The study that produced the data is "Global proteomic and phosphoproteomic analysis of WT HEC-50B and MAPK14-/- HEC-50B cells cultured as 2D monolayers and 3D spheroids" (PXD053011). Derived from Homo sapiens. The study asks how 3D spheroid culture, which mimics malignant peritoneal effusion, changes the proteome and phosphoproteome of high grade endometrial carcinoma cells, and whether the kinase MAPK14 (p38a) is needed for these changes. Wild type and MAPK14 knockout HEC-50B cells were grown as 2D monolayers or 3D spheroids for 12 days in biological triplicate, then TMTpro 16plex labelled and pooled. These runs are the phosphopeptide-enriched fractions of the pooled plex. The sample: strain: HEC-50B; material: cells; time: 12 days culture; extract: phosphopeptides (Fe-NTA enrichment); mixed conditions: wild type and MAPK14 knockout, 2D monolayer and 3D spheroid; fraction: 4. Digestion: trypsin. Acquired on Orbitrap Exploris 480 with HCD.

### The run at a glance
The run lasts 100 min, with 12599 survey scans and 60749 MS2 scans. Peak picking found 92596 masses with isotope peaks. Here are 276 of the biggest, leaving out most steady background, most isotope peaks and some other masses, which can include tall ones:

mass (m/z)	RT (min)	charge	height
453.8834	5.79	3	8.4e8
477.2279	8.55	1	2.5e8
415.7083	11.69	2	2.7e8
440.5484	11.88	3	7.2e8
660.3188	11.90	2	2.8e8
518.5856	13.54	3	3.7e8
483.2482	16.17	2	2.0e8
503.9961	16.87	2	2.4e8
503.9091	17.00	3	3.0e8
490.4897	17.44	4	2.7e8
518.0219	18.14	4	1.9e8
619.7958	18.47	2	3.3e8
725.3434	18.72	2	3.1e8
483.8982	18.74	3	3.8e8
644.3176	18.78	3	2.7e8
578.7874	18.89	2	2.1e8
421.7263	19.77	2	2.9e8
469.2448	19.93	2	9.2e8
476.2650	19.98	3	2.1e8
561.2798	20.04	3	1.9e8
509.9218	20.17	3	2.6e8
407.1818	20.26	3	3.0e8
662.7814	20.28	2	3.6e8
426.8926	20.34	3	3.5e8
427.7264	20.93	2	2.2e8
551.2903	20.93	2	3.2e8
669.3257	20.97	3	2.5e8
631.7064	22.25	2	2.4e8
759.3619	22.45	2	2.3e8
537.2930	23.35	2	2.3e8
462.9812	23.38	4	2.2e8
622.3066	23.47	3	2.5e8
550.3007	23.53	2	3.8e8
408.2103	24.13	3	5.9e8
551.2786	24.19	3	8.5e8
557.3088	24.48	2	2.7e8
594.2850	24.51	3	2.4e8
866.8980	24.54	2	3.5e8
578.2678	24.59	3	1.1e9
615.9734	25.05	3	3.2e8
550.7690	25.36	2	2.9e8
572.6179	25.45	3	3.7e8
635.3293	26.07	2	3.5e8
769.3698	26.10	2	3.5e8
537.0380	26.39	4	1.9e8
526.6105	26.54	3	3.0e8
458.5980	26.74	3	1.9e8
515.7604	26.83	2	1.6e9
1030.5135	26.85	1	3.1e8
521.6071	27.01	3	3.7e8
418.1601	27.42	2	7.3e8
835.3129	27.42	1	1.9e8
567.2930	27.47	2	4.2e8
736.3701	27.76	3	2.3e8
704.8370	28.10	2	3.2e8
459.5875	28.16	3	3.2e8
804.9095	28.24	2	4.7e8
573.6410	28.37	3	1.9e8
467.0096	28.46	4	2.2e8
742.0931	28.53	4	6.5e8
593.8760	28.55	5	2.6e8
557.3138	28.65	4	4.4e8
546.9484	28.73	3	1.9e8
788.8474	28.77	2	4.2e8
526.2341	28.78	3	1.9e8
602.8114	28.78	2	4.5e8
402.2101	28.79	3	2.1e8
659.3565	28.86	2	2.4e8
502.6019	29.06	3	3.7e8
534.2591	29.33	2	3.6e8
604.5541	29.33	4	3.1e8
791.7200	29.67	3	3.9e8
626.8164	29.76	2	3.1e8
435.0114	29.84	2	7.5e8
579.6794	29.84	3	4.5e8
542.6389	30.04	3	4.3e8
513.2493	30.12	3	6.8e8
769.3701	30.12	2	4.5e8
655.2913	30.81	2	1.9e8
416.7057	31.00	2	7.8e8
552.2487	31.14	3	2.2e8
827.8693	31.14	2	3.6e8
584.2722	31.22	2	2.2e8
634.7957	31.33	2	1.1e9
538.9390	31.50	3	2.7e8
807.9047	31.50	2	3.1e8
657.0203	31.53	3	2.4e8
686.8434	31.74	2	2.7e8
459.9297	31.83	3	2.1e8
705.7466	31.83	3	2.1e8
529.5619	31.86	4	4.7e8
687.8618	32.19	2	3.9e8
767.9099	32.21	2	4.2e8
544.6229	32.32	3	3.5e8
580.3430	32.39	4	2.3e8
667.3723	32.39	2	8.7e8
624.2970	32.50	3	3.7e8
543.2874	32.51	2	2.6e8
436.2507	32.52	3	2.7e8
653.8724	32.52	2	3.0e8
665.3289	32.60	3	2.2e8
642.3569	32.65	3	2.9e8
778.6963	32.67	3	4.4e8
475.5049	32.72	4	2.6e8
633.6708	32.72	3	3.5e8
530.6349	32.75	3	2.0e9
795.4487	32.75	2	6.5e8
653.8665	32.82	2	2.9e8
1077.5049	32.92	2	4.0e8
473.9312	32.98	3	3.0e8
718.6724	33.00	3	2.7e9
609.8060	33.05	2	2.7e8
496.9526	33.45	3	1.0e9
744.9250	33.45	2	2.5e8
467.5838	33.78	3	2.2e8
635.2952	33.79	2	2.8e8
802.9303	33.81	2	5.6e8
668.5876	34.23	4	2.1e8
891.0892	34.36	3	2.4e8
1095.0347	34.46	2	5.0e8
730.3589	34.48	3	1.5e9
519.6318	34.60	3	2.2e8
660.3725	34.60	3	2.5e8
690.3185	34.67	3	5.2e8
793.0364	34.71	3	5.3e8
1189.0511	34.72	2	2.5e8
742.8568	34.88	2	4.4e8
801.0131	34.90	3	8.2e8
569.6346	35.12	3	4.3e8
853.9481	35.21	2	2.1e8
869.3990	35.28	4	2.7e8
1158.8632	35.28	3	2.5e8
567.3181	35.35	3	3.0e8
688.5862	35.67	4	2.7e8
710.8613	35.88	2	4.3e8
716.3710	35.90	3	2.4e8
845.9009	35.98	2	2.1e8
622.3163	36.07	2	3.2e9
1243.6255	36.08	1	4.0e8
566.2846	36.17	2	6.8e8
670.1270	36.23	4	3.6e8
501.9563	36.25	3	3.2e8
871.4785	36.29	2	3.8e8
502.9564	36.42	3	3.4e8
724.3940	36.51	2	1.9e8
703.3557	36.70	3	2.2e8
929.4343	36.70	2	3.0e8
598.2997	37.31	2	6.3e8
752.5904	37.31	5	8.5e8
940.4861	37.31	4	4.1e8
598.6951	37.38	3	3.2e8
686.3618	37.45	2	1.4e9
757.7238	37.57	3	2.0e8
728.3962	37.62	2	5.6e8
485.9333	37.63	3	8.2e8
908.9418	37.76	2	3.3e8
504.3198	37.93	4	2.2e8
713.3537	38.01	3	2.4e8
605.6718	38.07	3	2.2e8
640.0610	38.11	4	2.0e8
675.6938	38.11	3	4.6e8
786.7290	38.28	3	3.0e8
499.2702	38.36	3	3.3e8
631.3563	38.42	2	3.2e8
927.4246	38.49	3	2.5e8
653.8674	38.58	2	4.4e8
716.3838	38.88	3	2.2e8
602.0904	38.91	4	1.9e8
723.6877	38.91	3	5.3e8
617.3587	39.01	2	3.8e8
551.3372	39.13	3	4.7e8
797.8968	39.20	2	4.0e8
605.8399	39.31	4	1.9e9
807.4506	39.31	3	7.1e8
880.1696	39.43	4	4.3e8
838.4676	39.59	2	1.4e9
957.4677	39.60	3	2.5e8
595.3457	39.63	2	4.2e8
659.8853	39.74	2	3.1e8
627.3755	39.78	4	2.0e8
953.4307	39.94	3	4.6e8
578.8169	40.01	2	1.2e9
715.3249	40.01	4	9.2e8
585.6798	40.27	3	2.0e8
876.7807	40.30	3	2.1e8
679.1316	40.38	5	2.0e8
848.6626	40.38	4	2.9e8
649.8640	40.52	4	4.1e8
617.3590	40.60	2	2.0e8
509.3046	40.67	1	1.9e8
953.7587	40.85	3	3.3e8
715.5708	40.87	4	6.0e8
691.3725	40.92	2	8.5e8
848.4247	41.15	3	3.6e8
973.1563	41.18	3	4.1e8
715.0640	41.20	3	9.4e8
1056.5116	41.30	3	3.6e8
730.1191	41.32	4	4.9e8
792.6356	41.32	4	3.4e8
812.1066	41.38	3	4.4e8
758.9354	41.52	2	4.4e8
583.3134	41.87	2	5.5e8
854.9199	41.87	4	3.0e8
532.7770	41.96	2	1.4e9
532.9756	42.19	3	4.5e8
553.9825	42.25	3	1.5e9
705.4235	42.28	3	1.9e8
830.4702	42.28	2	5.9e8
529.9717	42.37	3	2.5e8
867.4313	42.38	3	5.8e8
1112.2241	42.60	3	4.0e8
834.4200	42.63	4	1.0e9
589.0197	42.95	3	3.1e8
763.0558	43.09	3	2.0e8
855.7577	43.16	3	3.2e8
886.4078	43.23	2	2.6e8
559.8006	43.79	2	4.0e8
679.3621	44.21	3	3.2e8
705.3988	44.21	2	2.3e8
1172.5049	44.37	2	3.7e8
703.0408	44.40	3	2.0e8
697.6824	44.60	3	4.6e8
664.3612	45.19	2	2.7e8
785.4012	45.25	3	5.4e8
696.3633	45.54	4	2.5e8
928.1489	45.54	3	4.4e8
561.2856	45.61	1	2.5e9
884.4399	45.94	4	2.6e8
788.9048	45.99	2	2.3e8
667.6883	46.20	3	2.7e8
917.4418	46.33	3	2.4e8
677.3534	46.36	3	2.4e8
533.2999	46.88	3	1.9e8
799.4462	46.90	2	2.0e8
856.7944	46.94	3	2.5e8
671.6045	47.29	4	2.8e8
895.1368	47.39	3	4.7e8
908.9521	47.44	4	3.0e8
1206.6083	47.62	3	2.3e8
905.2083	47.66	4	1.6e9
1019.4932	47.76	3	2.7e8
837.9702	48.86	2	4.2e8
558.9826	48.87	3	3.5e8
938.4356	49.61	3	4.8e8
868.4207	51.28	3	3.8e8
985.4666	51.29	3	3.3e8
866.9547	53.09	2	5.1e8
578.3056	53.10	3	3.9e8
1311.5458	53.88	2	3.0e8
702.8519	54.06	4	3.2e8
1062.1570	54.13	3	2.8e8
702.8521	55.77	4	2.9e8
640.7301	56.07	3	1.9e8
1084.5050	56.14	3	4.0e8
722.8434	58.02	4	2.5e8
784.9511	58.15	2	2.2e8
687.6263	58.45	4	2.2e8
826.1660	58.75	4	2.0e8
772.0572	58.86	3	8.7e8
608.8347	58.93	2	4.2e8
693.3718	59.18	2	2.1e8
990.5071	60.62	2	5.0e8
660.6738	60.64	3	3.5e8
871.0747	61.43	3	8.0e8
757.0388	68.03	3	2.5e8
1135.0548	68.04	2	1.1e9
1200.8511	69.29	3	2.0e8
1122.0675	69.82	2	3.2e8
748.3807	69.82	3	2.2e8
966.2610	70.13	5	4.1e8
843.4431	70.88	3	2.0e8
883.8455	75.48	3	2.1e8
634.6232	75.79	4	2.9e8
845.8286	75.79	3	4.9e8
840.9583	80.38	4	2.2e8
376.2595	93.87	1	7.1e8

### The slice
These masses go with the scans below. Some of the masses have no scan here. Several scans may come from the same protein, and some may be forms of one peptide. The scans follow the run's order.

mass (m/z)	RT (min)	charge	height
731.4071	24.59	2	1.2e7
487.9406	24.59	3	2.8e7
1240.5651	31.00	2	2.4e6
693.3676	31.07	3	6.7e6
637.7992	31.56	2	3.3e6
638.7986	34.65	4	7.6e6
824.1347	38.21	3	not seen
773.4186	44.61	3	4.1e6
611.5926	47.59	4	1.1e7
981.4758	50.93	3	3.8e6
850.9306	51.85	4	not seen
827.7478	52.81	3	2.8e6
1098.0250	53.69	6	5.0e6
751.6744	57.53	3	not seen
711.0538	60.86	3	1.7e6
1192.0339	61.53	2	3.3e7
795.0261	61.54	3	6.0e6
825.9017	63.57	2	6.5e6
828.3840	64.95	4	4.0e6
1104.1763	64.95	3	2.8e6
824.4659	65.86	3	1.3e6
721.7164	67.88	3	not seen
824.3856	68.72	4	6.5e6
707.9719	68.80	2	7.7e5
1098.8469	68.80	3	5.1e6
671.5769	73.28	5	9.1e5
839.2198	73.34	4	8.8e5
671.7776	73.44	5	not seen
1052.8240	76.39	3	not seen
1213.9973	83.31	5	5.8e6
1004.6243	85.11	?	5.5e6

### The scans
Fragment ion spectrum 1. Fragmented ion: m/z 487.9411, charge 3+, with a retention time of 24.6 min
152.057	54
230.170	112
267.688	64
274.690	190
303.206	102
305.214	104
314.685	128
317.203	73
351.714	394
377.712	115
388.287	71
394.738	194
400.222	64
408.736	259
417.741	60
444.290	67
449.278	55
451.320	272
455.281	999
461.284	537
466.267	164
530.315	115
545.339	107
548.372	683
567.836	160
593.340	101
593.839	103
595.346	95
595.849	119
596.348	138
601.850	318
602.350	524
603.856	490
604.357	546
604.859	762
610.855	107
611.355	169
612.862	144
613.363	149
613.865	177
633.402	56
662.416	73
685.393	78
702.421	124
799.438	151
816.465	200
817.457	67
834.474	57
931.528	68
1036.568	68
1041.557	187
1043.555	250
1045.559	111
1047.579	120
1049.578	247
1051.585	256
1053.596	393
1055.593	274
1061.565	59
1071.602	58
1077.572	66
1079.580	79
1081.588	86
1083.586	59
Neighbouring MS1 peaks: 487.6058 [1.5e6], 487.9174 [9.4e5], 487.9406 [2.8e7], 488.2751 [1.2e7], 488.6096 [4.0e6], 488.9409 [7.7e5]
Fragment matches: 451.320 [y1], 548.372 [y2], 274.690 [y2(2+)], 662.416 [y3], 633.402 [b3], 317.203 [b3(2+)], 545.339 [b2-17], 702.421 [b4-98], 351.714 [b4-98(2+)], 816.465 [b5-98], 408.736 [b5-98(2+)], 455.281 [prec-98(3+)], 305.214 [intact tag]
Proposed peptide: (+304.21)-RTAS(+79.97)NPK(+304.21) (98%)

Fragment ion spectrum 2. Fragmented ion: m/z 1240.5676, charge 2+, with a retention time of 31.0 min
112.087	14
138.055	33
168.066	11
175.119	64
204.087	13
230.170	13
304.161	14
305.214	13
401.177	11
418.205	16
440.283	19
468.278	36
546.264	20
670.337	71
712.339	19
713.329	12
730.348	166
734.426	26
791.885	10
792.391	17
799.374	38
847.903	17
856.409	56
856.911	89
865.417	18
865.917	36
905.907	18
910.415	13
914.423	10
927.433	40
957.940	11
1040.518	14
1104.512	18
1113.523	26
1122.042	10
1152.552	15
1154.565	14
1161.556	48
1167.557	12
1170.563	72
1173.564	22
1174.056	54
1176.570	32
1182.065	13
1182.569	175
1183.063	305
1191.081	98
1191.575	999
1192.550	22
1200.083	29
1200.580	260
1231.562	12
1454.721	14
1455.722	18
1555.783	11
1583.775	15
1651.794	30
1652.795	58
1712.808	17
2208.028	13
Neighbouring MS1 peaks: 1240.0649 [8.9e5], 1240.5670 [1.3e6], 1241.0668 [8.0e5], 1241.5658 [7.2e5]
Fragment matches: 175.119 [y1], 304.161 [y2], 418.205 [y3], 546.264 [y4], 730.348 [y6], 468.278 [b1], 670.337 [b3], 799.374 [b4], 927.433 [b5], 1040.518 [b6], 1154.565 [b7], 1454.721 [b10], 1583.775 [b11], 792.391 [b11(2+)], 401.177 [y3-17], 712.339 [y6-18], 713.329 [y6-17], 1712.808 [y15-98], 914.423 [y16-98(2+)], 957.940 [y17-98(2+)], 910.415 [b5-17], 1652.795 [b12-98], 2208.028 [b17-98], 1104.512 [b17-98(2+)], 440.283 [a1], 1191.575 [prec-98(2+)], 1231.562 [prec-18(2+)], 112.087 [immonium R-17], 305.214 [intact tag], 1455.722 [b10 M+1]
Proposed peptide: (+304.21)-YSDEQLNSGRQ(+0.98)S(+79.97)PSQNER (60%); or (+304.21)-YSDEQLNSGRQS(+79.97)PSQNER picked at isotope +1 (25%)

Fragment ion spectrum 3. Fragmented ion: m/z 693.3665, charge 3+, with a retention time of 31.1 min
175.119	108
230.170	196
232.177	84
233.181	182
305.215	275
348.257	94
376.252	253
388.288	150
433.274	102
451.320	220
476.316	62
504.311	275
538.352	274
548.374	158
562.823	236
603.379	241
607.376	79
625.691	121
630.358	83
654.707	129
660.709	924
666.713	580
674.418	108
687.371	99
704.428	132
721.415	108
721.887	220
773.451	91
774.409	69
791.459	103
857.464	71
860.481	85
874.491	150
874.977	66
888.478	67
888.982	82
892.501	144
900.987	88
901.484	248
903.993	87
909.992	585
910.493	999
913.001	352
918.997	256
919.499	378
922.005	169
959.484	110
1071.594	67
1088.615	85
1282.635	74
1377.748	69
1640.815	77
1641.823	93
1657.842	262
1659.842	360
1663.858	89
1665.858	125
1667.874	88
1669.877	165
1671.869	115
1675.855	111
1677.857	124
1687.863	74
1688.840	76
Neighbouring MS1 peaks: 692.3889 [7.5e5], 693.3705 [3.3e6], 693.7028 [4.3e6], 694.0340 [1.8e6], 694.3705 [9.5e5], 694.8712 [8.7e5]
Fragment matches: 451.320 [y1], 538.352 [y2], 376.252 [b1], 433.274 [b2], 504.311 [b3], 603.379 [b4], 704.428 [b5], 791.459 [b6], 892.501 [b7], 630.358 [b10(2+)], 687.371 [b11(2+)], 607.376 [y3-98], 721.415 [y4-98], 1088.615 [y7-98], 1377.748 [y10-98], 773.451 [b6-18], 874.491 [b7-18], 721.887 [b12-98(2+)], 348.257 [a1], 476.316 [a3], 660.709 [prec-98(3+)], 305.215 [intact tag]
Proposed peptide: (+304.21)-AGAVTSTPNRNS(+79.97)SK(+304.21) (98%)

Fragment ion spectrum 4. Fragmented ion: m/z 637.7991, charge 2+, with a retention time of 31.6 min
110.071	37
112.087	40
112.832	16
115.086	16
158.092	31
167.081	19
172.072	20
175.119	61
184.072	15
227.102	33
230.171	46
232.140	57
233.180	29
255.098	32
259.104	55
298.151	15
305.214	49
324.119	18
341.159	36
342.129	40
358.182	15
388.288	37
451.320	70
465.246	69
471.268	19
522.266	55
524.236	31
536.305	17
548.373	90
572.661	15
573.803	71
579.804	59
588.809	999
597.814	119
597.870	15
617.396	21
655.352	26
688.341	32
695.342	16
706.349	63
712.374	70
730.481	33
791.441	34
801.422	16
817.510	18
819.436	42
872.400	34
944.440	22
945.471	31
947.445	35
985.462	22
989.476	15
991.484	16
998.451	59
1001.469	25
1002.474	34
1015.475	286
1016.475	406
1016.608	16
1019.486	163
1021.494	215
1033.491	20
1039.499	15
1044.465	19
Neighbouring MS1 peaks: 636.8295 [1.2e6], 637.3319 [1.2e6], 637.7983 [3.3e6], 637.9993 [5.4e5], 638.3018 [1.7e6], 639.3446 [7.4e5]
Fragment matches: 175.119 [y1], 232.140 [y2], 465.246 [b1], 522.266 [b2], 706.349 [b4], 819.436 [b5], 158.092 [y1-17], 358.182 [y4-98], 471.268 [y5-98], 655.352 [y7-98], 712.374 [y8-98], 688.341 [b4-18], 801.422 [b5-18], 945.471 [b7-98], 791.441 [a5], 588.809 [prec-98(2+)], 112.087 [immonium R-17], 305.214 [intact tag]
Proposed peptide: (+304.21)-C(+57.02)GPSLGS(+79.97)GR (99%)

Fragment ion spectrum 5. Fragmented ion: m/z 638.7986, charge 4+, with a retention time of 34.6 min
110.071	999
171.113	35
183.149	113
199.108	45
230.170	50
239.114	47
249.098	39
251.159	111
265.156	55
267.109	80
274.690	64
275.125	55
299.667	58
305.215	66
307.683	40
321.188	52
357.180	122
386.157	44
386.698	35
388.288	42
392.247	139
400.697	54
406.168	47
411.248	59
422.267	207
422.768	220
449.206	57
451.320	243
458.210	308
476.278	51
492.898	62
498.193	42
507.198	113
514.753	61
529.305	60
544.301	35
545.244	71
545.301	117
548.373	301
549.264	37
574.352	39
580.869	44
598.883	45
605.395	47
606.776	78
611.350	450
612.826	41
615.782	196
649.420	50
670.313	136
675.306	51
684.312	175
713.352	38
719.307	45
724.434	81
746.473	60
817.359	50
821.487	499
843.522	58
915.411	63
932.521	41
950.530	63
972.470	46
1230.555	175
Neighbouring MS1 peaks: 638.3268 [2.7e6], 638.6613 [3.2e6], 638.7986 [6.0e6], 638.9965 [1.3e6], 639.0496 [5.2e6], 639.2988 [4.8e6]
Fragment matches: 451.320 [y1], 611.350 [y2], 724.434 [y3], 821.487 [y4], 411.248 [y4(2+)], 950.530 [y5], 544.301 [y6(2+)], 612.826 [y7(2+)], 392.247 [b1], 529.305 [b2], 265.156 [b2(2+)], 406.168 [b4(2+)], 507.198 [b6(2+)], 932.521 [y5-18], 299.667 [b3-98(2+)], 713.352 [b4-98], 357.180 [b4-98(2+)], 400.697 [b5-98(2+)], 915.411 [b6-98], 458.210 [b6-98(2+)], 498.193 [b6-18(2+)], 514.753 [b7-98(2+)], 1230.555 [b9-98], 615.782 [b9-98(2+)], 684.312 [b10-98(2+)], 817.359 [b12-98(2+)], 239.114 [int(HE-28)], 249.098 [int(HE-18)], 267.109 [int(HE)], 275.125 [int(HH)], 110.071 [immonium H], 305.215 [intact tag]
Proposed peptide: (+304.21)-SHS(+79.97)DSDLSDHHEPIC(+57.02)K(+304.21) (99%)

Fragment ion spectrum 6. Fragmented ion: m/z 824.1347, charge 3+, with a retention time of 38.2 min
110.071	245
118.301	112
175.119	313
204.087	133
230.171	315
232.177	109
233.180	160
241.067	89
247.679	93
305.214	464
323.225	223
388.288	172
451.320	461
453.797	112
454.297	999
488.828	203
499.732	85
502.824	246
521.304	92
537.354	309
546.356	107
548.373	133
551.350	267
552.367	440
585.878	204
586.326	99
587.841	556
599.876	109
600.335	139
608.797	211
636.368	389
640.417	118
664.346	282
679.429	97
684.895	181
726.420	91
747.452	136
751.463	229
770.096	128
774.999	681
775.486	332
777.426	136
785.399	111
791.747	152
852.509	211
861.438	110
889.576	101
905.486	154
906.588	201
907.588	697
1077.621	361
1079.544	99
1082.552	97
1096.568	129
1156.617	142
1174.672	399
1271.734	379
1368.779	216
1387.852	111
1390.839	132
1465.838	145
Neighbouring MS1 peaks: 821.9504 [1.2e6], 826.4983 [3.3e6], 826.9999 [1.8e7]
Fragment matches: 451.320 [y1], 552.367 [y2], 751.463 [y4], 852.509 [y5], 1077.621 [y7], 1174.672 [y8], 587.841 [y8(2+)], 1271.734 [y9], 636.368 [y9(2+)], 1368.779 [y10], 684.895 [y10(2+)], 1465.838 [y11], 600.335 [b5(2+)], 907.588 [b3-98], 454.297 [b3-98(2+)], 502.824 [b4-98(2+)], 551.350 [b5-98(2+)], 599.876 [b6-98(2+)], 305.214 [intact tag]
Proposed peptide: (+304.21)-SK(+304.21)T(+79.97)PPPPPQTAQTK(+304.21) (75%); or (+304.21)-S(+79.97)K(+304.21)TPPPPPQTAQTK(+304.21) (25%)

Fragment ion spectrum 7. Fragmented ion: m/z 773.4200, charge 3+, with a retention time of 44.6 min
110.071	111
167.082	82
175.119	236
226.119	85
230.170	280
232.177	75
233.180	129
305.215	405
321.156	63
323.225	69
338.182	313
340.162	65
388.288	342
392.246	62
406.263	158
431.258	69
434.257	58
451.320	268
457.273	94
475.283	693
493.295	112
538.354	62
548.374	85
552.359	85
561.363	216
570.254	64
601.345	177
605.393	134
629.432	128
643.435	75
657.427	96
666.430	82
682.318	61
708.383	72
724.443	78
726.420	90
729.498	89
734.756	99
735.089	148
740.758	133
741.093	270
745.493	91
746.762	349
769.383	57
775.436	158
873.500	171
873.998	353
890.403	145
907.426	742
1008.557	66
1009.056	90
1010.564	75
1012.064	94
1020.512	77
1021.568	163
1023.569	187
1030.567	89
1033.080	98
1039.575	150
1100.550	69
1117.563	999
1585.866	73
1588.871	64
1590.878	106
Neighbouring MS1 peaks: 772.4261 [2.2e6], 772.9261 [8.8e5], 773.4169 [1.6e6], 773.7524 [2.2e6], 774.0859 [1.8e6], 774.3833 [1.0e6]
Fragment matches: 175.119 [y1], 338.182 [y2], 682.318 [y5], 907.426 [y7], 1020.512 [y8], 1117.563 [y9], 775.436 [y10(2+)], 873.500 [y12(2+)], 406.263 [b1], 769.383 [b4], 601.345 [b5(2+)], 321.156 [y2-17], 890.403 [y7-17], 475.283 [b2-98], 552.359 [b5-98(2+)], 657.427 [b7-98(2+)], 740.758 [prec-98(3+)], 226.119 [int(PQ)], 340.162 [int(PQN)], 570.254 [int(PQNTE)], 629.432 [int(PVK(+304.21))], 305.215 [intact tag], 741.093 [prec-98(3+) M+1], 873.998 [y12(2+) M+1]
Proposed peptide: (+304.21)-TS(+79.97)PVK(+304.21)PIPQNTEYR (99%)

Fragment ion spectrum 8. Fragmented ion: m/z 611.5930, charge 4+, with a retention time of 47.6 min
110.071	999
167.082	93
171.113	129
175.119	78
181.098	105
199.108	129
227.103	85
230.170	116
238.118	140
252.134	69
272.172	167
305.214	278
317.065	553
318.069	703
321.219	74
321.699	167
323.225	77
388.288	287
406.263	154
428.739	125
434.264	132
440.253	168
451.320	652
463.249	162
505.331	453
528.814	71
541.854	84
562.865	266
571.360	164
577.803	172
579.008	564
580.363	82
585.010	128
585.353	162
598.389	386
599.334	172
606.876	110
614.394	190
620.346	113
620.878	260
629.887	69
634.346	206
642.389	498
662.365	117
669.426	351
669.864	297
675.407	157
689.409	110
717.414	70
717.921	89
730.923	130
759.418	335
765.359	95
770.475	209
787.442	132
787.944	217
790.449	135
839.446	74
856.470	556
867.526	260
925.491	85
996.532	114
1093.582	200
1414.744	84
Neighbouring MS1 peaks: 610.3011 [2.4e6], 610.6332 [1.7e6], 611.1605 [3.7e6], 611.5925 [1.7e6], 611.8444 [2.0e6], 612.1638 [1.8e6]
Fragment matches: 451.320 [y1], 598.389 [y2], 669.426 [y3], 770.475 [y4], 867.526 [y5], 434.264 [y5(2+)], 577.803 [b6(2+)], 634.346 [b7(2+)], 669.864 [b8(2+)], 528.814 [b6-98(2+)], 585.353 [b7-98(2+)], 620.878 [b8-98(2+)], 689.409 [b9-98(2+)], 110.071 [immonium H], 305.214 [intact tag]
Proposed peptide: (+304.21)-RRLS(+79.97)EQLAHTPTAFK(+304.21) (99%)

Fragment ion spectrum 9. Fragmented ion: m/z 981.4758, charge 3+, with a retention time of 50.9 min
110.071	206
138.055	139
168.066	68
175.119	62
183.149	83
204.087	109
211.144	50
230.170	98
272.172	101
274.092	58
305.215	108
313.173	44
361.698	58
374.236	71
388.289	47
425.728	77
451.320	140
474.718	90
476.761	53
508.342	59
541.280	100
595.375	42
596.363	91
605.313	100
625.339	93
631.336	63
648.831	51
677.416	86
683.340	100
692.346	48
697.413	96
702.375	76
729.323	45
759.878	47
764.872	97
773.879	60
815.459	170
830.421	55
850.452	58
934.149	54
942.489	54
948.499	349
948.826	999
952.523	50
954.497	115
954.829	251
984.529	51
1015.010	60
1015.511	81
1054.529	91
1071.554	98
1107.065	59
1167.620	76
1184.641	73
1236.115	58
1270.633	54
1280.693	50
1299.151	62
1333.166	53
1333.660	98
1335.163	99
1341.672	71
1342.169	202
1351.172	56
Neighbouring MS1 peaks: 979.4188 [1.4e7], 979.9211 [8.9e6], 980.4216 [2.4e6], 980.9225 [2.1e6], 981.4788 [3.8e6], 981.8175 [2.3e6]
Fragment matches: 175.119 [y1], 272.172 [y2], 596.363 [y5], 697.413 [y6], 984.529 [y9], 1071.554 [y10], 1184.641 [y11], 1015.010 [y18(2+)], 1107.065 [y20(2+)], 729.323 [b3], 1054.529 [y10-17], 1167.620 [y11-17], 1280.693 [y12-17], 631.336 [b3-98], 702.375 [b4-98], 815.459 [b5-98], 952.523 [b6-98], 476.761 [b6-98(2+)], 541.280 [b7-98(2+)], 605.313 [b8-98(2+)], 648.831 [b9-98(2+)], 692.346 [b10-98(2+)], 773.879 [b11-98(2+)], 830.421 [b12-98(2+)], 948.499 [prec-98(3+)], 110.071 [immonium H], 305.215 [intact tag], 948.826 [prec-98(3+) M+1], 1015.511 [y18(2+) M+1]
Proposed peptide: (+304.21)-S(+79.97)QEALHEQSSYILSSAETPARPR picked at isotope +1 (90%)

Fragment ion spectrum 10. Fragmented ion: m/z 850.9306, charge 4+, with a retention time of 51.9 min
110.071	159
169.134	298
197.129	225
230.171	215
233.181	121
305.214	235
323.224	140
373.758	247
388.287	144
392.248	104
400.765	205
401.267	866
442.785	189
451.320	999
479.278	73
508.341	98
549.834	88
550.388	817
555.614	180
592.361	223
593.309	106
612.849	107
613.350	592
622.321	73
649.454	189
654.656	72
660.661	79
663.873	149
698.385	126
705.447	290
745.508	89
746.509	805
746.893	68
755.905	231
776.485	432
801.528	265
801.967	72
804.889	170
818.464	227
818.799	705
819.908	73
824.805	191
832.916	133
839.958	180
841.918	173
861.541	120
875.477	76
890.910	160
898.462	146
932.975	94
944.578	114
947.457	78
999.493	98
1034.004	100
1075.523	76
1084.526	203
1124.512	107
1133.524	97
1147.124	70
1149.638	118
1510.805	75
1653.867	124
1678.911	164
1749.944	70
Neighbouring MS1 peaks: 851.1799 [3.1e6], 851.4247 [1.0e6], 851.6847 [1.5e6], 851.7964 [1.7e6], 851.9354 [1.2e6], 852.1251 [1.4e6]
Fragment matches: 451.320 [y1], 550.388 [y2], 649.454 [y3], 746.509 [y4], 373.758 [y4(2+)], 861.541 [y5], 613.350 [b5(2+)], 663.873 [b6(2+)], 698.385 [b7-98(2+)], 1133.524 [b15-17(2+)], 305.214 [intact tag]
Proposed peptide: (+304.21)-EEETK(+304.21)TS(+79.97)NGDLSDSTVSADPVVK(+304.21) (60%); or (+304.21)-EEETK(+304.21)TSNGDLS(+79.97)DSTVSADPVVK(+304.21) (10%); or (+304.21)-EEETK(+304.21)TSNGDLSDSTVS(+79.97)ADPVVK(+304.21) (5%); or (+304.21)-EEETK(+304.21)TSNGDLSDS(+79.97)TVSADPVVK(+304.21) (5%)

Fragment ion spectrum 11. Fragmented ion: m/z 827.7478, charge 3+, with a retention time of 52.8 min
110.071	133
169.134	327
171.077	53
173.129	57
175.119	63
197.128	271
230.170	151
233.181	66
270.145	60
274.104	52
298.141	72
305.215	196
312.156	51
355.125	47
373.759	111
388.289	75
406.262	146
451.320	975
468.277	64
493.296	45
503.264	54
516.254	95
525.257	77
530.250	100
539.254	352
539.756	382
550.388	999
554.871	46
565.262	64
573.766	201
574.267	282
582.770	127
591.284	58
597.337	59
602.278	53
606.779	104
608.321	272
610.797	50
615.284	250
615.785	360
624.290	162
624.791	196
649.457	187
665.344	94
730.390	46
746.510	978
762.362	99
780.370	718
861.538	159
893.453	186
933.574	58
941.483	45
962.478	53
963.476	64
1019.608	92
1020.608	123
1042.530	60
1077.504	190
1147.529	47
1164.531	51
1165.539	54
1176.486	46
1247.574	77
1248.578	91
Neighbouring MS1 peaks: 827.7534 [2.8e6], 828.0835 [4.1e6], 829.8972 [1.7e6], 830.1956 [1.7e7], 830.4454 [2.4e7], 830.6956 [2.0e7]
Fragment matches: 451.320 [y1], 550.388 [y2], 649.457 [y3], 746.510 [y4], 373.759 [y4(2+)], 861.538 [y5], 1019.608 [y7], 406.262 [b1], 493.296 [b2], 608.321 [b3], 665.344 [b4], 780.370 [b5], 893.453 [b6], 762.362 [b5-18], 962.478 [b7-18], 1077.504 [b8-18], 1164.531 [b9-18], 169.134 [int(PV-28)], 197.128 [int(PV)], 274.104 [int(SAD)], 312.156 [int(DPV)], 305.215 [intact tag], 1165.539 [b9-18 M+1]
Proposed peptide: (+304.21)-TSN(+0.98)GDLSDST(+79.97)VSADPVVK(+304.21) (90%)

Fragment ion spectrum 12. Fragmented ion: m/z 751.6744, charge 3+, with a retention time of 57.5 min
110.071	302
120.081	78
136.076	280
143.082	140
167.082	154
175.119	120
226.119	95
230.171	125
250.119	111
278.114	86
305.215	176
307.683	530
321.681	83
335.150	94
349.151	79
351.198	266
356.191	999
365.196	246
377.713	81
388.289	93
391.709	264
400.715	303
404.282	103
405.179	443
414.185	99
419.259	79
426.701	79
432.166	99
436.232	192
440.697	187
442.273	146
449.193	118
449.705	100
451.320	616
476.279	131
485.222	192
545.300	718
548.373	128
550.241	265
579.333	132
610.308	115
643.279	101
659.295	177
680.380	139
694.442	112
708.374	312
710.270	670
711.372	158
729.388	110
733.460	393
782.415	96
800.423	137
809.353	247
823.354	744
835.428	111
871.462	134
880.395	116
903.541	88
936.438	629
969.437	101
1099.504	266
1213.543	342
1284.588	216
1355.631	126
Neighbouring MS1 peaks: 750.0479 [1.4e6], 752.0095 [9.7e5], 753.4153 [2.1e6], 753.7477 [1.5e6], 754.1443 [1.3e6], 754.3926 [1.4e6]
Fragment matches: 175.119 [y1], 335.150 [y2], 449.193 [y3], 550.241 [y4], 710.270 [y5], 823.354 [y6], 936.438 [y7], 1099.504 [y8], 1213.543 [y9], 1284.588 [y10], 1355.631 [y11], 419.259 [b2], 476.279 [b3], 643.279 [b4], 969.437 [b8], 432.166 [y3-17], 545.300 [b4-98], 729.388 [b6-98], 809.353 [b6-18], 800.423 [b7-98], 880.395 [b7-18], 871.462 [b8-98], 143.082 [int(AA)], 250.119 [int(NY-28)], 278.114 [int(NY)], 349.151 [int(ANY)], 136.076 [immonium Y], 305.215 [intact tag]
Proposed peptide: (+304.21)-GGGS(+79.97)PSAAANYLLC(+57.02)TNC(+57.02)R (99%)

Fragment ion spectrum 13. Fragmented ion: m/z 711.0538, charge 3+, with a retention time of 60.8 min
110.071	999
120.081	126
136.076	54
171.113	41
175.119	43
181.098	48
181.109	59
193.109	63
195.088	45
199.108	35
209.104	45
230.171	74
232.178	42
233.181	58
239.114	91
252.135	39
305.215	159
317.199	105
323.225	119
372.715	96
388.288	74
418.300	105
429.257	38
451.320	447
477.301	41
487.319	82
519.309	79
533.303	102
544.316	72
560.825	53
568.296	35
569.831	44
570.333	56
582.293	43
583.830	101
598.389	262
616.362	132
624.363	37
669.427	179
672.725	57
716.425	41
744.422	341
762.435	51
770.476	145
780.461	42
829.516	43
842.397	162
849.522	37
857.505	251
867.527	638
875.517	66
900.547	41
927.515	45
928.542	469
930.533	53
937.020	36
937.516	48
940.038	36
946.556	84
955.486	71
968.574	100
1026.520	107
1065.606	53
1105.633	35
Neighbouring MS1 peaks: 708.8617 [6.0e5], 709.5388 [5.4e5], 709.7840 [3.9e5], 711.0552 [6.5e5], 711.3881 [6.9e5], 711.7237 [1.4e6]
Relative to scan 8, the neutral mass is about 312.20 Da lighter. Shared peaks include scan 8's y1, y2, y3, y4 and y5.
Fragment matches: 451.320 [y1], 598.389 [y2], 669.427 [y3], 770.476 [y4], 867.527 [y5], 968.574 [y6], 1105.633 [y7], 418.300 [b1], 842.397 [b4], 955.486 [b5], 1026.520 [b6], 582.293 [b7(2+)], 849.522 [y5-18], 544.316 [y7-18(2+)], 487.319 [b2-98], 616.362 [b3-98], 744.422 [b4-98], 857.505 [b5-98], 928.542 [b6-98], 1065.606 [b7-98], 533.303 [b7-98(2+)], 583.830 [b8-98(2+)], 171.113 [int(TP-28)], 181.098 [int(TP-18)], 181.109 [int(AH-28)], 199.108 [int(TP)], 209.104 [int(AH)], 239.114 [int(HT)], 110.071 [immonium H], 120.081 [immonium F], 305.215 [intact tag]
Proposed peptide: (+304.21)-LS(+79.97)EQLAHTPTAFK(+304.21) (99%)

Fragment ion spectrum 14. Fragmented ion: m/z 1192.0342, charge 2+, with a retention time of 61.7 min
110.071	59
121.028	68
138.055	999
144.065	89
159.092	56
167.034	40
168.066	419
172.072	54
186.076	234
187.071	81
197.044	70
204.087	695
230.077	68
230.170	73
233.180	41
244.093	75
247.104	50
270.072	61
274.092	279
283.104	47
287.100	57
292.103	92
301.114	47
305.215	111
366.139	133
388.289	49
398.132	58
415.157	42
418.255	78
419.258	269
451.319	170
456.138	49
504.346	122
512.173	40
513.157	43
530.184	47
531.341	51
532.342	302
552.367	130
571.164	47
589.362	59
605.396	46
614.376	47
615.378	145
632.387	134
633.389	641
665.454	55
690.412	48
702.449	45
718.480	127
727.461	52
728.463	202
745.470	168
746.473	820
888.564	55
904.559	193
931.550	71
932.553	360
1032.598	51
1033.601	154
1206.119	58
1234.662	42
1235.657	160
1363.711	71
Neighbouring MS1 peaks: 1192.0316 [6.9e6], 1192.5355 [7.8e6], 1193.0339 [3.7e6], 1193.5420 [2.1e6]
Fragment matches: 247.104 [y2], 419.258 [b1], 532.342 [b2], 633.389 [b3], 746.473 [b4], 932.553 [b5], 1033.601 [b6], 1235.657 [b8], 1363.711 [b9], 230.077 [y2-17], 287.100 [y3-17], 415.157 [y4-18], 530.184 [y6-17], 615.378 [b3-18], 728.463 [b4-18], 504.346 [a2], 605.396 [a3], 718.480 [a4], 904.559 [a5], 244.093 [int(GGE)], 283.104 [int(EGN-18)], 301.114 [int(EGN)], 159.092 [immonium W], 305.215 [intact tag]
Proposed peptide: (+304.21)-NLTLWTSDQQDDDGGEGNN (99%)

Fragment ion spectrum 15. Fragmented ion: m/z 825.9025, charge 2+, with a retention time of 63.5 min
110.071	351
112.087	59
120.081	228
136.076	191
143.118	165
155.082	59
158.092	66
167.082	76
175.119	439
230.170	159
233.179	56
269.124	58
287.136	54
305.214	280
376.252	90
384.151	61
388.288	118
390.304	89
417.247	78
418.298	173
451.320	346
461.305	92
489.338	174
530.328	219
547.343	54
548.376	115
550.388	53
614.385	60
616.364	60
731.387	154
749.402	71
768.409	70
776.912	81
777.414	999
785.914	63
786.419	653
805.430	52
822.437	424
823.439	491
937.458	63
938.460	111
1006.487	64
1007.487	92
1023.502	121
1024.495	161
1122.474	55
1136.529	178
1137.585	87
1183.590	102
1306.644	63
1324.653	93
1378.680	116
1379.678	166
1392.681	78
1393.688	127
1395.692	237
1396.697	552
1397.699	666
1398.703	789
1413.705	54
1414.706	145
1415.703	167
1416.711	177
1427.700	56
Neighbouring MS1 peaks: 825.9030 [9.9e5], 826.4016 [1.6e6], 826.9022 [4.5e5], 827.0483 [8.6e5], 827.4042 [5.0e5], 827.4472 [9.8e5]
Fragment matches: 175.119 [y1], 417.247 [y3], 530.328 [y4], 822.437 [y6], 937.458 [y7], 418.298 [b1], 547.343 [b2], 158.092 [y1-17], 287.136 [y2-17], 1006.487 [y8-98], 616.364 [b3-98], 731.387 [b4-98], 1023.502 [b6-98], 390.304 [a1], 776.912 [prec-98(2+)], 112.087 [immonium R-17], 136.076 [immonium Y], 305.214 [intact tag]
Proposed peptide: (+304.21)-LES(+79.97)DYEILER (99%)

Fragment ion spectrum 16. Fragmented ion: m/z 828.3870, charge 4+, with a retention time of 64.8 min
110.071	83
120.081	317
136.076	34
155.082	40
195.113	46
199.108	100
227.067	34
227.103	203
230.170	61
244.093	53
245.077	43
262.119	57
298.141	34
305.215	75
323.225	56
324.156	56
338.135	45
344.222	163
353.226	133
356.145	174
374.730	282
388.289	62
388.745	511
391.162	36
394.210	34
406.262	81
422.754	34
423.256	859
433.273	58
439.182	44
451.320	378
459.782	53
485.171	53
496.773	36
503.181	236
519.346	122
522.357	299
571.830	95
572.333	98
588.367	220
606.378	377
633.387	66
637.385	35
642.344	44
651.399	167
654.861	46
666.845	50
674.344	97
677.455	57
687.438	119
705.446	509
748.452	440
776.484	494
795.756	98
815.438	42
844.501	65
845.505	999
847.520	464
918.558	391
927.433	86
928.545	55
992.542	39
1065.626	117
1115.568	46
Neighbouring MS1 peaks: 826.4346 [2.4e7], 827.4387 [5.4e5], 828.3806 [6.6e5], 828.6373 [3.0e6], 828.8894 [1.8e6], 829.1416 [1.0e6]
Fragment matches: 451.320 [y1], 522.357 [y2], 651.399 [y3], 748.452 [y4], 374.730 [y4(2+)], 845.505 [y5], 423.256 [y5(2+)], 992.542 [y6], 496.773 [y6(2+)], 674.344 [y9(2+)], 406.262 [b1], 519.346 [b2], 606.378 [b3], 705.446 [b4], 776.484 [b5], 847.520 [b6], 918.558 [b7], 1065.626 [b8], 633.387 [y3-18], 928.545 [y6-64], 642.344 [y9-64(2+)], 588.367 [b3-18], 687.438 [b4-18], 677.455 [a4], 195.113 [int(PP)], 199.108 [int(EP-28)], 227.067 [int(ED-18)], 227.103 [int(EP)], 244.093 [int(NE)], 245.077 [int(ED)], 262.119 [int(FN)], 298.141 [int(PEA)], 324.156 [int(PPE)], 338.135 [int(EPE-18)], 356.145 [int(EPE)], 391.162 [int(FNE)], 503.181 [int(PEEM(+15.99))], 120.081 [immonium F], 305.215 [intact tag]
Proposed peptide: (+304.21)-TLSVAAAFNEDEDS(+79.97)EPEEM(+15.99)PPEAK(+304.21) (99%)

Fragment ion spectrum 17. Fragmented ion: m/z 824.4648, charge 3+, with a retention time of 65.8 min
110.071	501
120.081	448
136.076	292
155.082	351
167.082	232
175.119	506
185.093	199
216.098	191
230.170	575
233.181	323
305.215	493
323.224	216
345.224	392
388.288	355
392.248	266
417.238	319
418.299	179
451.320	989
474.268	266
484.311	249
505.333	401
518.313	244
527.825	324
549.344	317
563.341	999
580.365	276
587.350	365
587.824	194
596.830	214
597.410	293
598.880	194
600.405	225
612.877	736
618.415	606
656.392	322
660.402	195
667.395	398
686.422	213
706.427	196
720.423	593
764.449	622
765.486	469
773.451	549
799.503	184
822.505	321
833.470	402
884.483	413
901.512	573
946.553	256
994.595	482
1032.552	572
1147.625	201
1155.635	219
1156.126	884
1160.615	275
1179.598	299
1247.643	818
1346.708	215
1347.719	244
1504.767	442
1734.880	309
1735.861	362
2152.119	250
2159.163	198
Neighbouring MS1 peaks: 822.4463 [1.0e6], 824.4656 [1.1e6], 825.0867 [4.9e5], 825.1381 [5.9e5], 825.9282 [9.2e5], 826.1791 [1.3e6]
Fragment matches: 175.119 [y1], 345.224 [y3], 474.268 [y4], 587.350 [y5], 686.422 [y6], 773.451 [y7], 901.512 [y8], 1032.552 [y9], 1160.615 [y10], 1247.643 [y11], 1346.708 [y12], 1504.767 [y14], 1734.880 [y16], 484.311 [b3(2+)], 527.825 [b4(2+)], 563.341 [b5(2+)], 612.877 [b6(2+)], 656.392 [b7(2+)], 720.423 [b8(2+)], 884.483 [y8-17], 305.215 [intact tag], 1347.719 [y12 M+1]
Proposed peptide: (+304.21)-K(+304.21)TESAVSQMQSVIELGR (99%)

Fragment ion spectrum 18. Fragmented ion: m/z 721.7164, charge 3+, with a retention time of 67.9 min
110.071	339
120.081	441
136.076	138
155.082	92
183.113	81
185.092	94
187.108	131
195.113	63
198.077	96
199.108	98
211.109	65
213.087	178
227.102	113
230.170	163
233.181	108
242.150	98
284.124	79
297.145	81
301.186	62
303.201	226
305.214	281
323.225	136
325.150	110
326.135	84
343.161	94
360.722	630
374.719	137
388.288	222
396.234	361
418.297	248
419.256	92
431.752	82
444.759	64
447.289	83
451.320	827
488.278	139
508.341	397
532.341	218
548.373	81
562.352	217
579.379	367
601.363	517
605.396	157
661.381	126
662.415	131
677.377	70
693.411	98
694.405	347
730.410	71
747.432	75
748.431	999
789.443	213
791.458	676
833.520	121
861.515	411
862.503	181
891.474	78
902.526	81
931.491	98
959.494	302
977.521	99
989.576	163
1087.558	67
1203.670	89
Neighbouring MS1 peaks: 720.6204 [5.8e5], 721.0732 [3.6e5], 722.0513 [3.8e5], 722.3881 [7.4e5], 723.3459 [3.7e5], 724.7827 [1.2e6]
Fragment matches: 451.320 [y1], 579.379 [y2], 694.405 [y3], 791.458 [y4], 396.234 [y4(2+)], 862.503 [y5], 431.752 [y5(2+)], 977.521 [y6], 418.297 [b1], 532.341 [b2], 959.494 [b5], 1087.558 [b6], 562.352 [y2-17], 677.377 [y3-17], 601.363 [b3-98], 748.431 [b4-98], 861.515 [b5-98], 989.576 [b6-98], 1203.670 [b8-98], 185.092 [int(PD-28)], 213.087 [int(PD)], 242.150 [int(IQ)], 284.124 [int(DAP)], 343.161 [int(QVD)], 120.081 [immonium F], 305.214 [intact tag]
Proposed peptide: (+304.21)-LNS(+79.97)FIQVDAPDQK(+304.21) (99%)

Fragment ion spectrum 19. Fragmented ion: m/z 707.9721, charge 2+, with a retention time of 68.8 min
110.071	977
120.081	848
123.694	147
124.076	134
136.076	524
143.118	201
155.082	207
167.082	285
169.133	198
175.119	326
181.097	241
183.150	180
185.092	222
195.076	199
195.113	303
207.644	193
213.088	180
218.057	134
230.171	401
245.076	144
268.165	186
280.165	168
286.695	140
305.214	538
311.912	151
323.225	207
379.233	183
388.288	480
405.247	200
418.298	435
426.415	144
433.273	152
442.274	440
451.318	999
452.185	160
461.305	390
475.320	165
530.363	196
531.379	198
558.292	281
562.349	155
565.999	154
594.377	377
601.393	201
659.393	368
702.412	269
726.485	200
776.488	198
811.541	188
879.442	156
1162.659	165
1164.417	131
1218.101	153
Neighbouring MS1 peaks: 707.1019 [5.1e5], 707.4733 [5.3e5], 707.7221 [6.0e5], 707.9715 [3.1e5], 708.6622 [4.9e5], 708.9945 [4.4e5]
Fragment matches: nothing assigned
Proposed peptide: not identified

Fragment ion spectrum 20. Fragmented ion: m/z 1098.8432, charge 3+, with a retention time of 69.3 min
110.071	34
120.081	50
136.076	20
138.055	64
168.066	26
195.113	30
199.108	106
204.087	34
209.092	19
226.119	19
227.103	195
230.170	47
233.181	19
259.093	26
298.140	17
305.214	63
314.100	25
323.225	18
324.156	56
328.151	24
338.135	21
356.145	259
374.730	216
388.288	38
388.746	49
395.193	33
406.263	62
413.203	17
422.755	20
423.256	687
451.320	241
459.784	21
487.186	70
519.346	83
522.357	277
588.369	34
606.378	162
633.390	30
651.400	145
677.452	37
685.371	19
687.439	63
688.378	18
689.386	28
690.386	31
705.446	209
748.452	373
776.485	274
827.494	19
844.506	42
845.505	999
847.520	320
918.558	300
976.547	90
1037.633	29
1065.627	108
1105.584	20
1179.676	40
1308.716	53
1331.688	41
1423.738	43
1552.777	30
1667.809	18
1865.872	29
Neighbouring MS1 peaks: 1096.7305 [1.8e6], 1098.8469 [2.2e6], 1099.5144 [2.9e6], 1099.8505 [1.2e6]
Against scan 16, the neutral mass is about 16.01 Da lighter. Shared peaks include that scan's b8, y1, y2, y3, y4, y4(2+), y5 and y5(2+). Shifted by that mass: scan 16's y6 to 976.547.
Fragment matches: 451.320 [y1], 522.357 [y2], 651.400 [y3], 748.452 [y4], 374.730 [y4(2+)], 845.505 [y5], 423.256 [y5(2+)], 976.547 [y6], 1105.584 [y7], 1331.688 [y9], 406.263 [b1], 519.346 [b2], 606.378 [b3], 705.446 [b4], 776.485 [b5], 847.520 [b6], 918.558 [b7], 1065.627 [b8], 1179.676 [b9], 1308.716 [b10], 1423.738 [b11], 1552.777 [b12], 1667.809 [b13], 633.390 [y3-18], 827.494 [y5-18], 588.369 [b3-18], 687.439 [b4-18], 1865.872 [b15-98], 677.452 [a4], 1037.633 [a8], 195.113 [int(PP)], 199.108 [int(EP-28)], 209.092 [int(EP-18)], 227.103 [int(EP)], 259.093 [int(EE)], 298.140 [int(PEA)], 324.156 [int(PPE)], 338.135 [int(EPE-18)], 356.145 [int(EPE)], 395.193 [int(PPEA)], 487.186 [int(PEEM)], 120.081 [immonium F], 305.214 [intact tag]
Proposed peptide: (+304.21)-TLSVAAAFNEDEDS(+79.97)EPEEMPPEAK(+304.21) (99%)

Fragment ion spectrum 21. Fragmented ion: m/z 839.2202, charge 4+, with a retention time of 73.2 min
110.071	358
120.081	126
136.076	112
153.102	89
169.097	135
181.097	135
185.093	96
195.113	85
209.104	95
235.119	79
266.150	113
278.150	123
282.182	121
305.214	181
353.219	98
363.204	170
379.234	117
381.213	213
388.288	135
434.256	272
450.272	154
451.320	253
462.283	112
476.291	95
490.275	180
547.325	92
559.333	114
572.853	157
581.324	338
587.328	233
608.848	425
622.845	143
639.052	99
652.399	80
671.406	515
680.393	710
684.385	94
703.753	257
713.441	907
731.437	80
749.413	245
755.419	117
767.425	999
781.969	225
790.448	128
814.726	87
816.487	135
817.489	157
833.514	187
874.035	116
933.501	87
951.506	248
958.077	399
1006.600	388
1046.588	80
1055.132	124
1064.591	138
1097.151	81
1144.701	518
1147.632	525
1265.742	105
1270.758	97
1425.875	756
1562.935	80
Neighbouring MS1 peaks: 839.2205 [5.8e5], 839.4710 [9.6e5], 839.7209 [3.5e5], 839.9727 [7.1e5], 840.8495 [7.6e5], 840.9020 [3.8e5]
Fragment matches: 451.320 [y1], 833.514 [y4], 1144.701 [y7], 572.853 [y7(2+)], 1425.875 [y10], 713.441 [y10(2+)], 1562.935 [y11], 781.969 [y11(2+)], 817.489 [y12(2+)], 874.035 [y13(2+)], 958.077 [y15(2+)], 639.052 [y15(3+)], 1006.600 [y16(2+)], 671.406 [y16(3+)], 1055.132 [y17(2+)], 703.753 [y17(3+)], 434.256 [b1], 581.324 [b2], 680.393 [b3], 767.425 [b4], 951.506 [b6], 1064.591 [b7], 816.487 [y4-17], 749.413 [b4-18], 933.501 [b6-18], 1046.588 [b7-18], 1147.632 [b8-98], 652.399 [a3], 814.726 [prec-98(4+)], 169.097 [int(PA)], 185.093 [int(SP)], 195.113 [int(PP)], 209.104 [int(AH)], 235.119 [int(HP)], 266.150 [int(PPA)], 282.182 [int(PAI)], 353.219 [int(PAIA)], 363.204 [int(PPPA)], 379.234 [int(PPAI)], 450.272 [int(PPAIA)], 490.275 [int(PAIAH)], 547.325 [int(PPPAIA)], 587.328 [int(PPAIAH)], 110.071 [immonium H], 120.081 [immonium F], 305.214 [intact tag]
Proposed peptide: (+304.21)-EFVSPSLT(+79.97)PPPAIAHPALPTIPERK(+304.21) (98%)

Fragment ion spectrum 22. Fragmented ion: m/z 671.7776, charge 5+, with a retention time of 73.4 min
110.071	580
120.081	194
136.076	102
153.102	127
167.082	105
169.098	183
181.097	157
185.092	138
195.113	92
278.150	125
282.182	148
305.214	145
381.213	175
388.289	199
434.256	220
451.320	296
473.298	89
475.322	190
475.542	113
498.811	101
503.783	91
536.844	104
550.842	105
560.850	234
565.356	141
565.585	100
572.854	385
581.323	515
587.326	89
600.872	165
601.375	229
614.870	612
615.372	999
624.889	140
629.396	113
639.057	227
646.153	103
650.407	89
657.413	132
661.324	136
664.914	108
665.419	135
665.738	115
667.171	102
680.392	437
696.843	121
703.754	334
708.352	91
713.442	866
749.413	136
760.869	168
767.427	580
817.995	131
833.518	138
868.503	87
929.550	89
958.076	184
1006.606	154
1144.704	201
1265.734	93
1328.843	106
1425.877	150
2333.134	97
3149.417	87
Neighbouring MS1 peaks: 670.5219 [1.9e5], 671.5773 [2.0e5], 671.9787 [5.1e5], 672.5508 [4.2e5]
Fragment matches: 451.320 [y1], 833.518 [y4], 1144.704 [y7], 572.854 [y7(2+)], 629.396 [y8(2+)], 664.914 [y9(2+)], 1425.877 [y10], 713.442 [y10(2+)], 958.076 [y15(2+)], 639.057 [y15(3+)], 1006.606 [y16(2+)], 703.754 [y17(3+)], 434.256 [b1], 581.323 [b2], 680.392 [b3], 767.427 [b4], 749.413 [b4-18], 167.082 [int(SP-18)], 169.098 [int(PA)], 185.092 [int(SP)], 195.113 [int(PP)], 282.182 [int(PAI)], 587.326 [int(PPAIAH)], 110.071 [immonium H], 120.081 [immonium F], 305.214 [intact tag], 665.419 [y9(2+) M+1]
Proposed peptide: (+304.21)-EFVSPSLT(+79.97)PPPAIAHPALPTIPERK(+304.21) picked at isotope +1 (55%); or (+304.21)-EFVSPS(+79.97)LTPPPAIAHPALPTIPERK(+304.21) picked at isotope +1 (40%)

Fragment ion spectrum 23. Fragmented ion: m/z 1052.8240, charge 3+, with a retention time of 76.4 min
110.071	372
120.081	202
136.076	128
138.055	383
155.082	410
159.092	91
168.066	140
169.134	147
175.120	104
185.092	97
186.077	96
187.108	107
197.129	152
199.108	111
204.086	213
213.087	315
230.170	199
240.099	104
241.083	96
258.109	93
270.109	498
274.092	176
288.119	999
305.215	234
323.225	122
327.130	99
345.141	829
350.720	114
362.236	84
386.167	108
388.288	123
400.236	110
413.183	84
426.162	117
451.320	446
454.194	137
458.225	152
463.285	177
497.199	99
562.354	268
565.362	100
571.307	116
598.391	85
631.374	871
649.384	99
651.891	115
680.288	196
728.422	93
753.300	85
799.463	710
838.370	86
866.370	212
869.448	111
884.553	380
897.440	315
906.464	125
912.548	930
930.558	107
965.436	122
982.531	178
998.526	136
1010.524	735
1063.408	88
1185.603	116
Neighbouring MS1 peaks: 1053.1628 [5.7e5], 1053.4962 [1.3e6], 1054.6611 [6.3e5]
Fragment matches: 288.119 [y3], 345.141 [y4], 458.225 [y5], 571.307 [y6], 362.236 [b1], 463.285 [b2], 562.354 [b3], 897.440 [b6], 1010.524 [b7], 270.109 [y3-18], 327.130 [y4-18], 631.374 [b4-98], 728.422 [b5-98], 799.463 [b6-98], 912.548 [b7-98], 869.448 [a6], 982.531 [a7], 155.082 [int(GP)], 185.092 [int(PD-28)], 199.108 [int(PT)], 213.087 [int(PD)], 240.099 [int(QE-18)], 258.109 [int(QE)], 386.167 [int(QEQ)], 413.183 [int(PEW)], 159.092 [immonium W], 305.215 [intact tag]
Proposed peptide: (+304.21)-GTVS(+79.97)PALPTGES(+79.97)PEWVQEQGALLGPDG (85%)

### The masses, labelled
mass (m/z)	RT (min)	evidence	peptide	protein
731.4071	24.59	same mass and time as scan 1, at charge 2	(+304.21)-RTAS(+79.97)NPK(+304.21)	PI4KB
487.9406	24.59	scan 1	(+304.21)-RTAS(+79.97)NPK(+304.21)	PI4KB
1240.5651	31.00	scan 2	(+304.21)-YSDEQLNSGRQ(+0.98)S(+79.97)PSQNER (uncertain)	APC
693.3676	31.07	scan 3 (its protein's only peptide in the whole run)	(+304.21)-AGAVTSTPNRNS(+79.97)SK(+304.21)	PPM1H (rests on one peptide)
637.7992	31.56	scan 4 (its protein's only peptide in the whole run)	(+304.21)-C(+57.02)GPSLGS(+79.97)GR	PTGER2 (rests on one peptide)
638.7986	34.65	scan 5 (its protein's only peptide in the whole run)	(+304.21)-SHS(+79.97)DSDLSDHHEPIC(+57.02)K(+304.21)	SSH2 (rests on one peptide)
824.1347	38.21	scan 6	(+304.21)-SK(+304.21)T(+79.97)PPPPPQTAQTK(+304.21) (site uncertain)	APC
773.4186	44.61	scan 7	(+304.21)-TS(+79.97)PVK(+304.21)PIPQNTEYR	APC
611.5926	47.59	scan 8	(+304.21)-RRLS(+79.97)EQLAHTPTAFK(+304.21)	PI4KB
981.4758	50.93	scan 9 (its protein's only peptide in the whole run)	(+304.21)-S(+79.97)QEALHEQSSYILSSAETPARPR picked at isotope +1	USP40 (rests on one peptide)
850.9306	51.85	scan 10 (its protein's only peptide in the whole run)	(+304.21)-EEETK(+304.21)TS(+79.97)NGDLSDSTVSADPVVK(+304.21) (uncertain)	WASHC4, if the peptide is right (rests on one peptide)
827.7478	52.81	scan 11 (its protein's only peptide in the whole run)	(+304.21)-TSN(+0.98)GDLSDST(+79.97)VSADPVVK(+304.21)	WASHC4 (rests on one peptide)
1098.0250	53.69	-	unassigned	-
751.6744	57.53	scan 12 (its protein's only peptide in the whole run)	(+304.21)-GGGS(+79.97)PSAAANYLLC(+57.02)TNC(+57.02)R	SESN3 (rests on one peptide)
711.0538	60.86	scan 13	(+304.21)-LS(+79.97)EQLAHTPTAFK(+304.21)	PI4KB
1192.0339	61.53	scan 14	(+304.21)-NLTLWTSDQQDDDGGEGNN	YWHAG
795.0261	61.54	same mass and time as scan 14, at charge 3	(+304.21)-NLTLWTSDQQDDDGGEGNN	YWHAG
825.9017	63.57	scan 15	(+304.21)-LES(+79.97)DYEILER	IARS1
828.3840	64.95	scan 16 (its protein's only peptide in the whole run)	(+304.21)-TLSVAAAFNEDEDS(+79.97)EPEEM(+15.99)PPEAK(+304.21)	PCNP (rests on one peptide)
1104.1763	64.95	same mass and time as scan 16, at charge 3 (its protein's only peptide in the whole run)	(+304.21)-TLSVAAAFNEDEDS(+79.97)EPEEM(+15.99)PPEAK(+304.21)	PCNP (rests on one peptide)
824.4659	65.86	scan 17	(+304.21)-K(+304.21)TESAVSQMQSVIELGR	IARS1
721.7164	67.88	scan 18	(+304.21)-LNS(+79.97)FIQVDAPDQK(+304.21)	APC
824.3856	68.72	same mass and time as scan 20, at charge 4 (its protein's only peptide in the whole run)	(+304.21)-TLSVAAAFNEDEDS(+79.97)EPEEMPPEAK(+304.21)	PCNP (rests on one peptide)
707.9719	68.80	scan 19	unassigned	-
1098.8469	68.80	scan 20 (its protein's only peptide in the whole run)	(+304.21)-TLSVAAAFNEDEDS(+79.97)EPEEMPPEAK(+304.21)	PCNP (rests on one peptide)
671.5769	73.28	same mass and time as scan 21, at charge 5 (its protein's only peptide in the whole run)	(+304.21)-EFVSPSLT(+79.97)PPPAIAHPALPTIPERK(+304.21)	URI1 (rests on one peptide)
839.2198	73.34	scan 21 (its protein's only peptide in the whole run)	(+304.21)-EFVSPSLT(+79.97)PPPAIAHPALPTIPERK(+304.21)	URI1 (rests on one peptide)
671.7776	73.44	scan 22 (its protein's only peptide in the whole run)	(+304.21)-EFVSPSLT(+79.97)PPPAIAHPALPTIPERK(+304.21) picked at isotope +1 (site uncertain)	URI1 (rests on one peptide)
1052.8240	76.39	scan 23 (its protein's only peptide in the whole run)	(+304.21)-GTVS(+79.97)PALPTGES(+79.97)PEWVQEQGALLGPDG	ZNF358 (rests on one peptide)
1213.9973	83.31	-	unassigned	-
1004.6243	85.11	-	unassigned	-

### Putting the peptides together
- Scans 1, 8 and 13: 3 peptides of Phosphatidylinositol 4-kinase beta (PI4KB, Q9UBF8). These scans cover residues 291-297 and 508-522 of its 816 residues.
- Scans 2, 6, 7 and 18: 4 peptides of Adenomatous polyposis coli protein (APC, P25054). These scans cover residues 1031-1048, 1436-1449, 1773-1786 and 2722-2734 of its 2843 residues.
- Scans 15 and 17: 2 peptides of Isoleucine--tRNA ligase, cytoplasmic (IARS1, P41252). These scans cover residues 269-278 and 817-833 of its 1262 residues.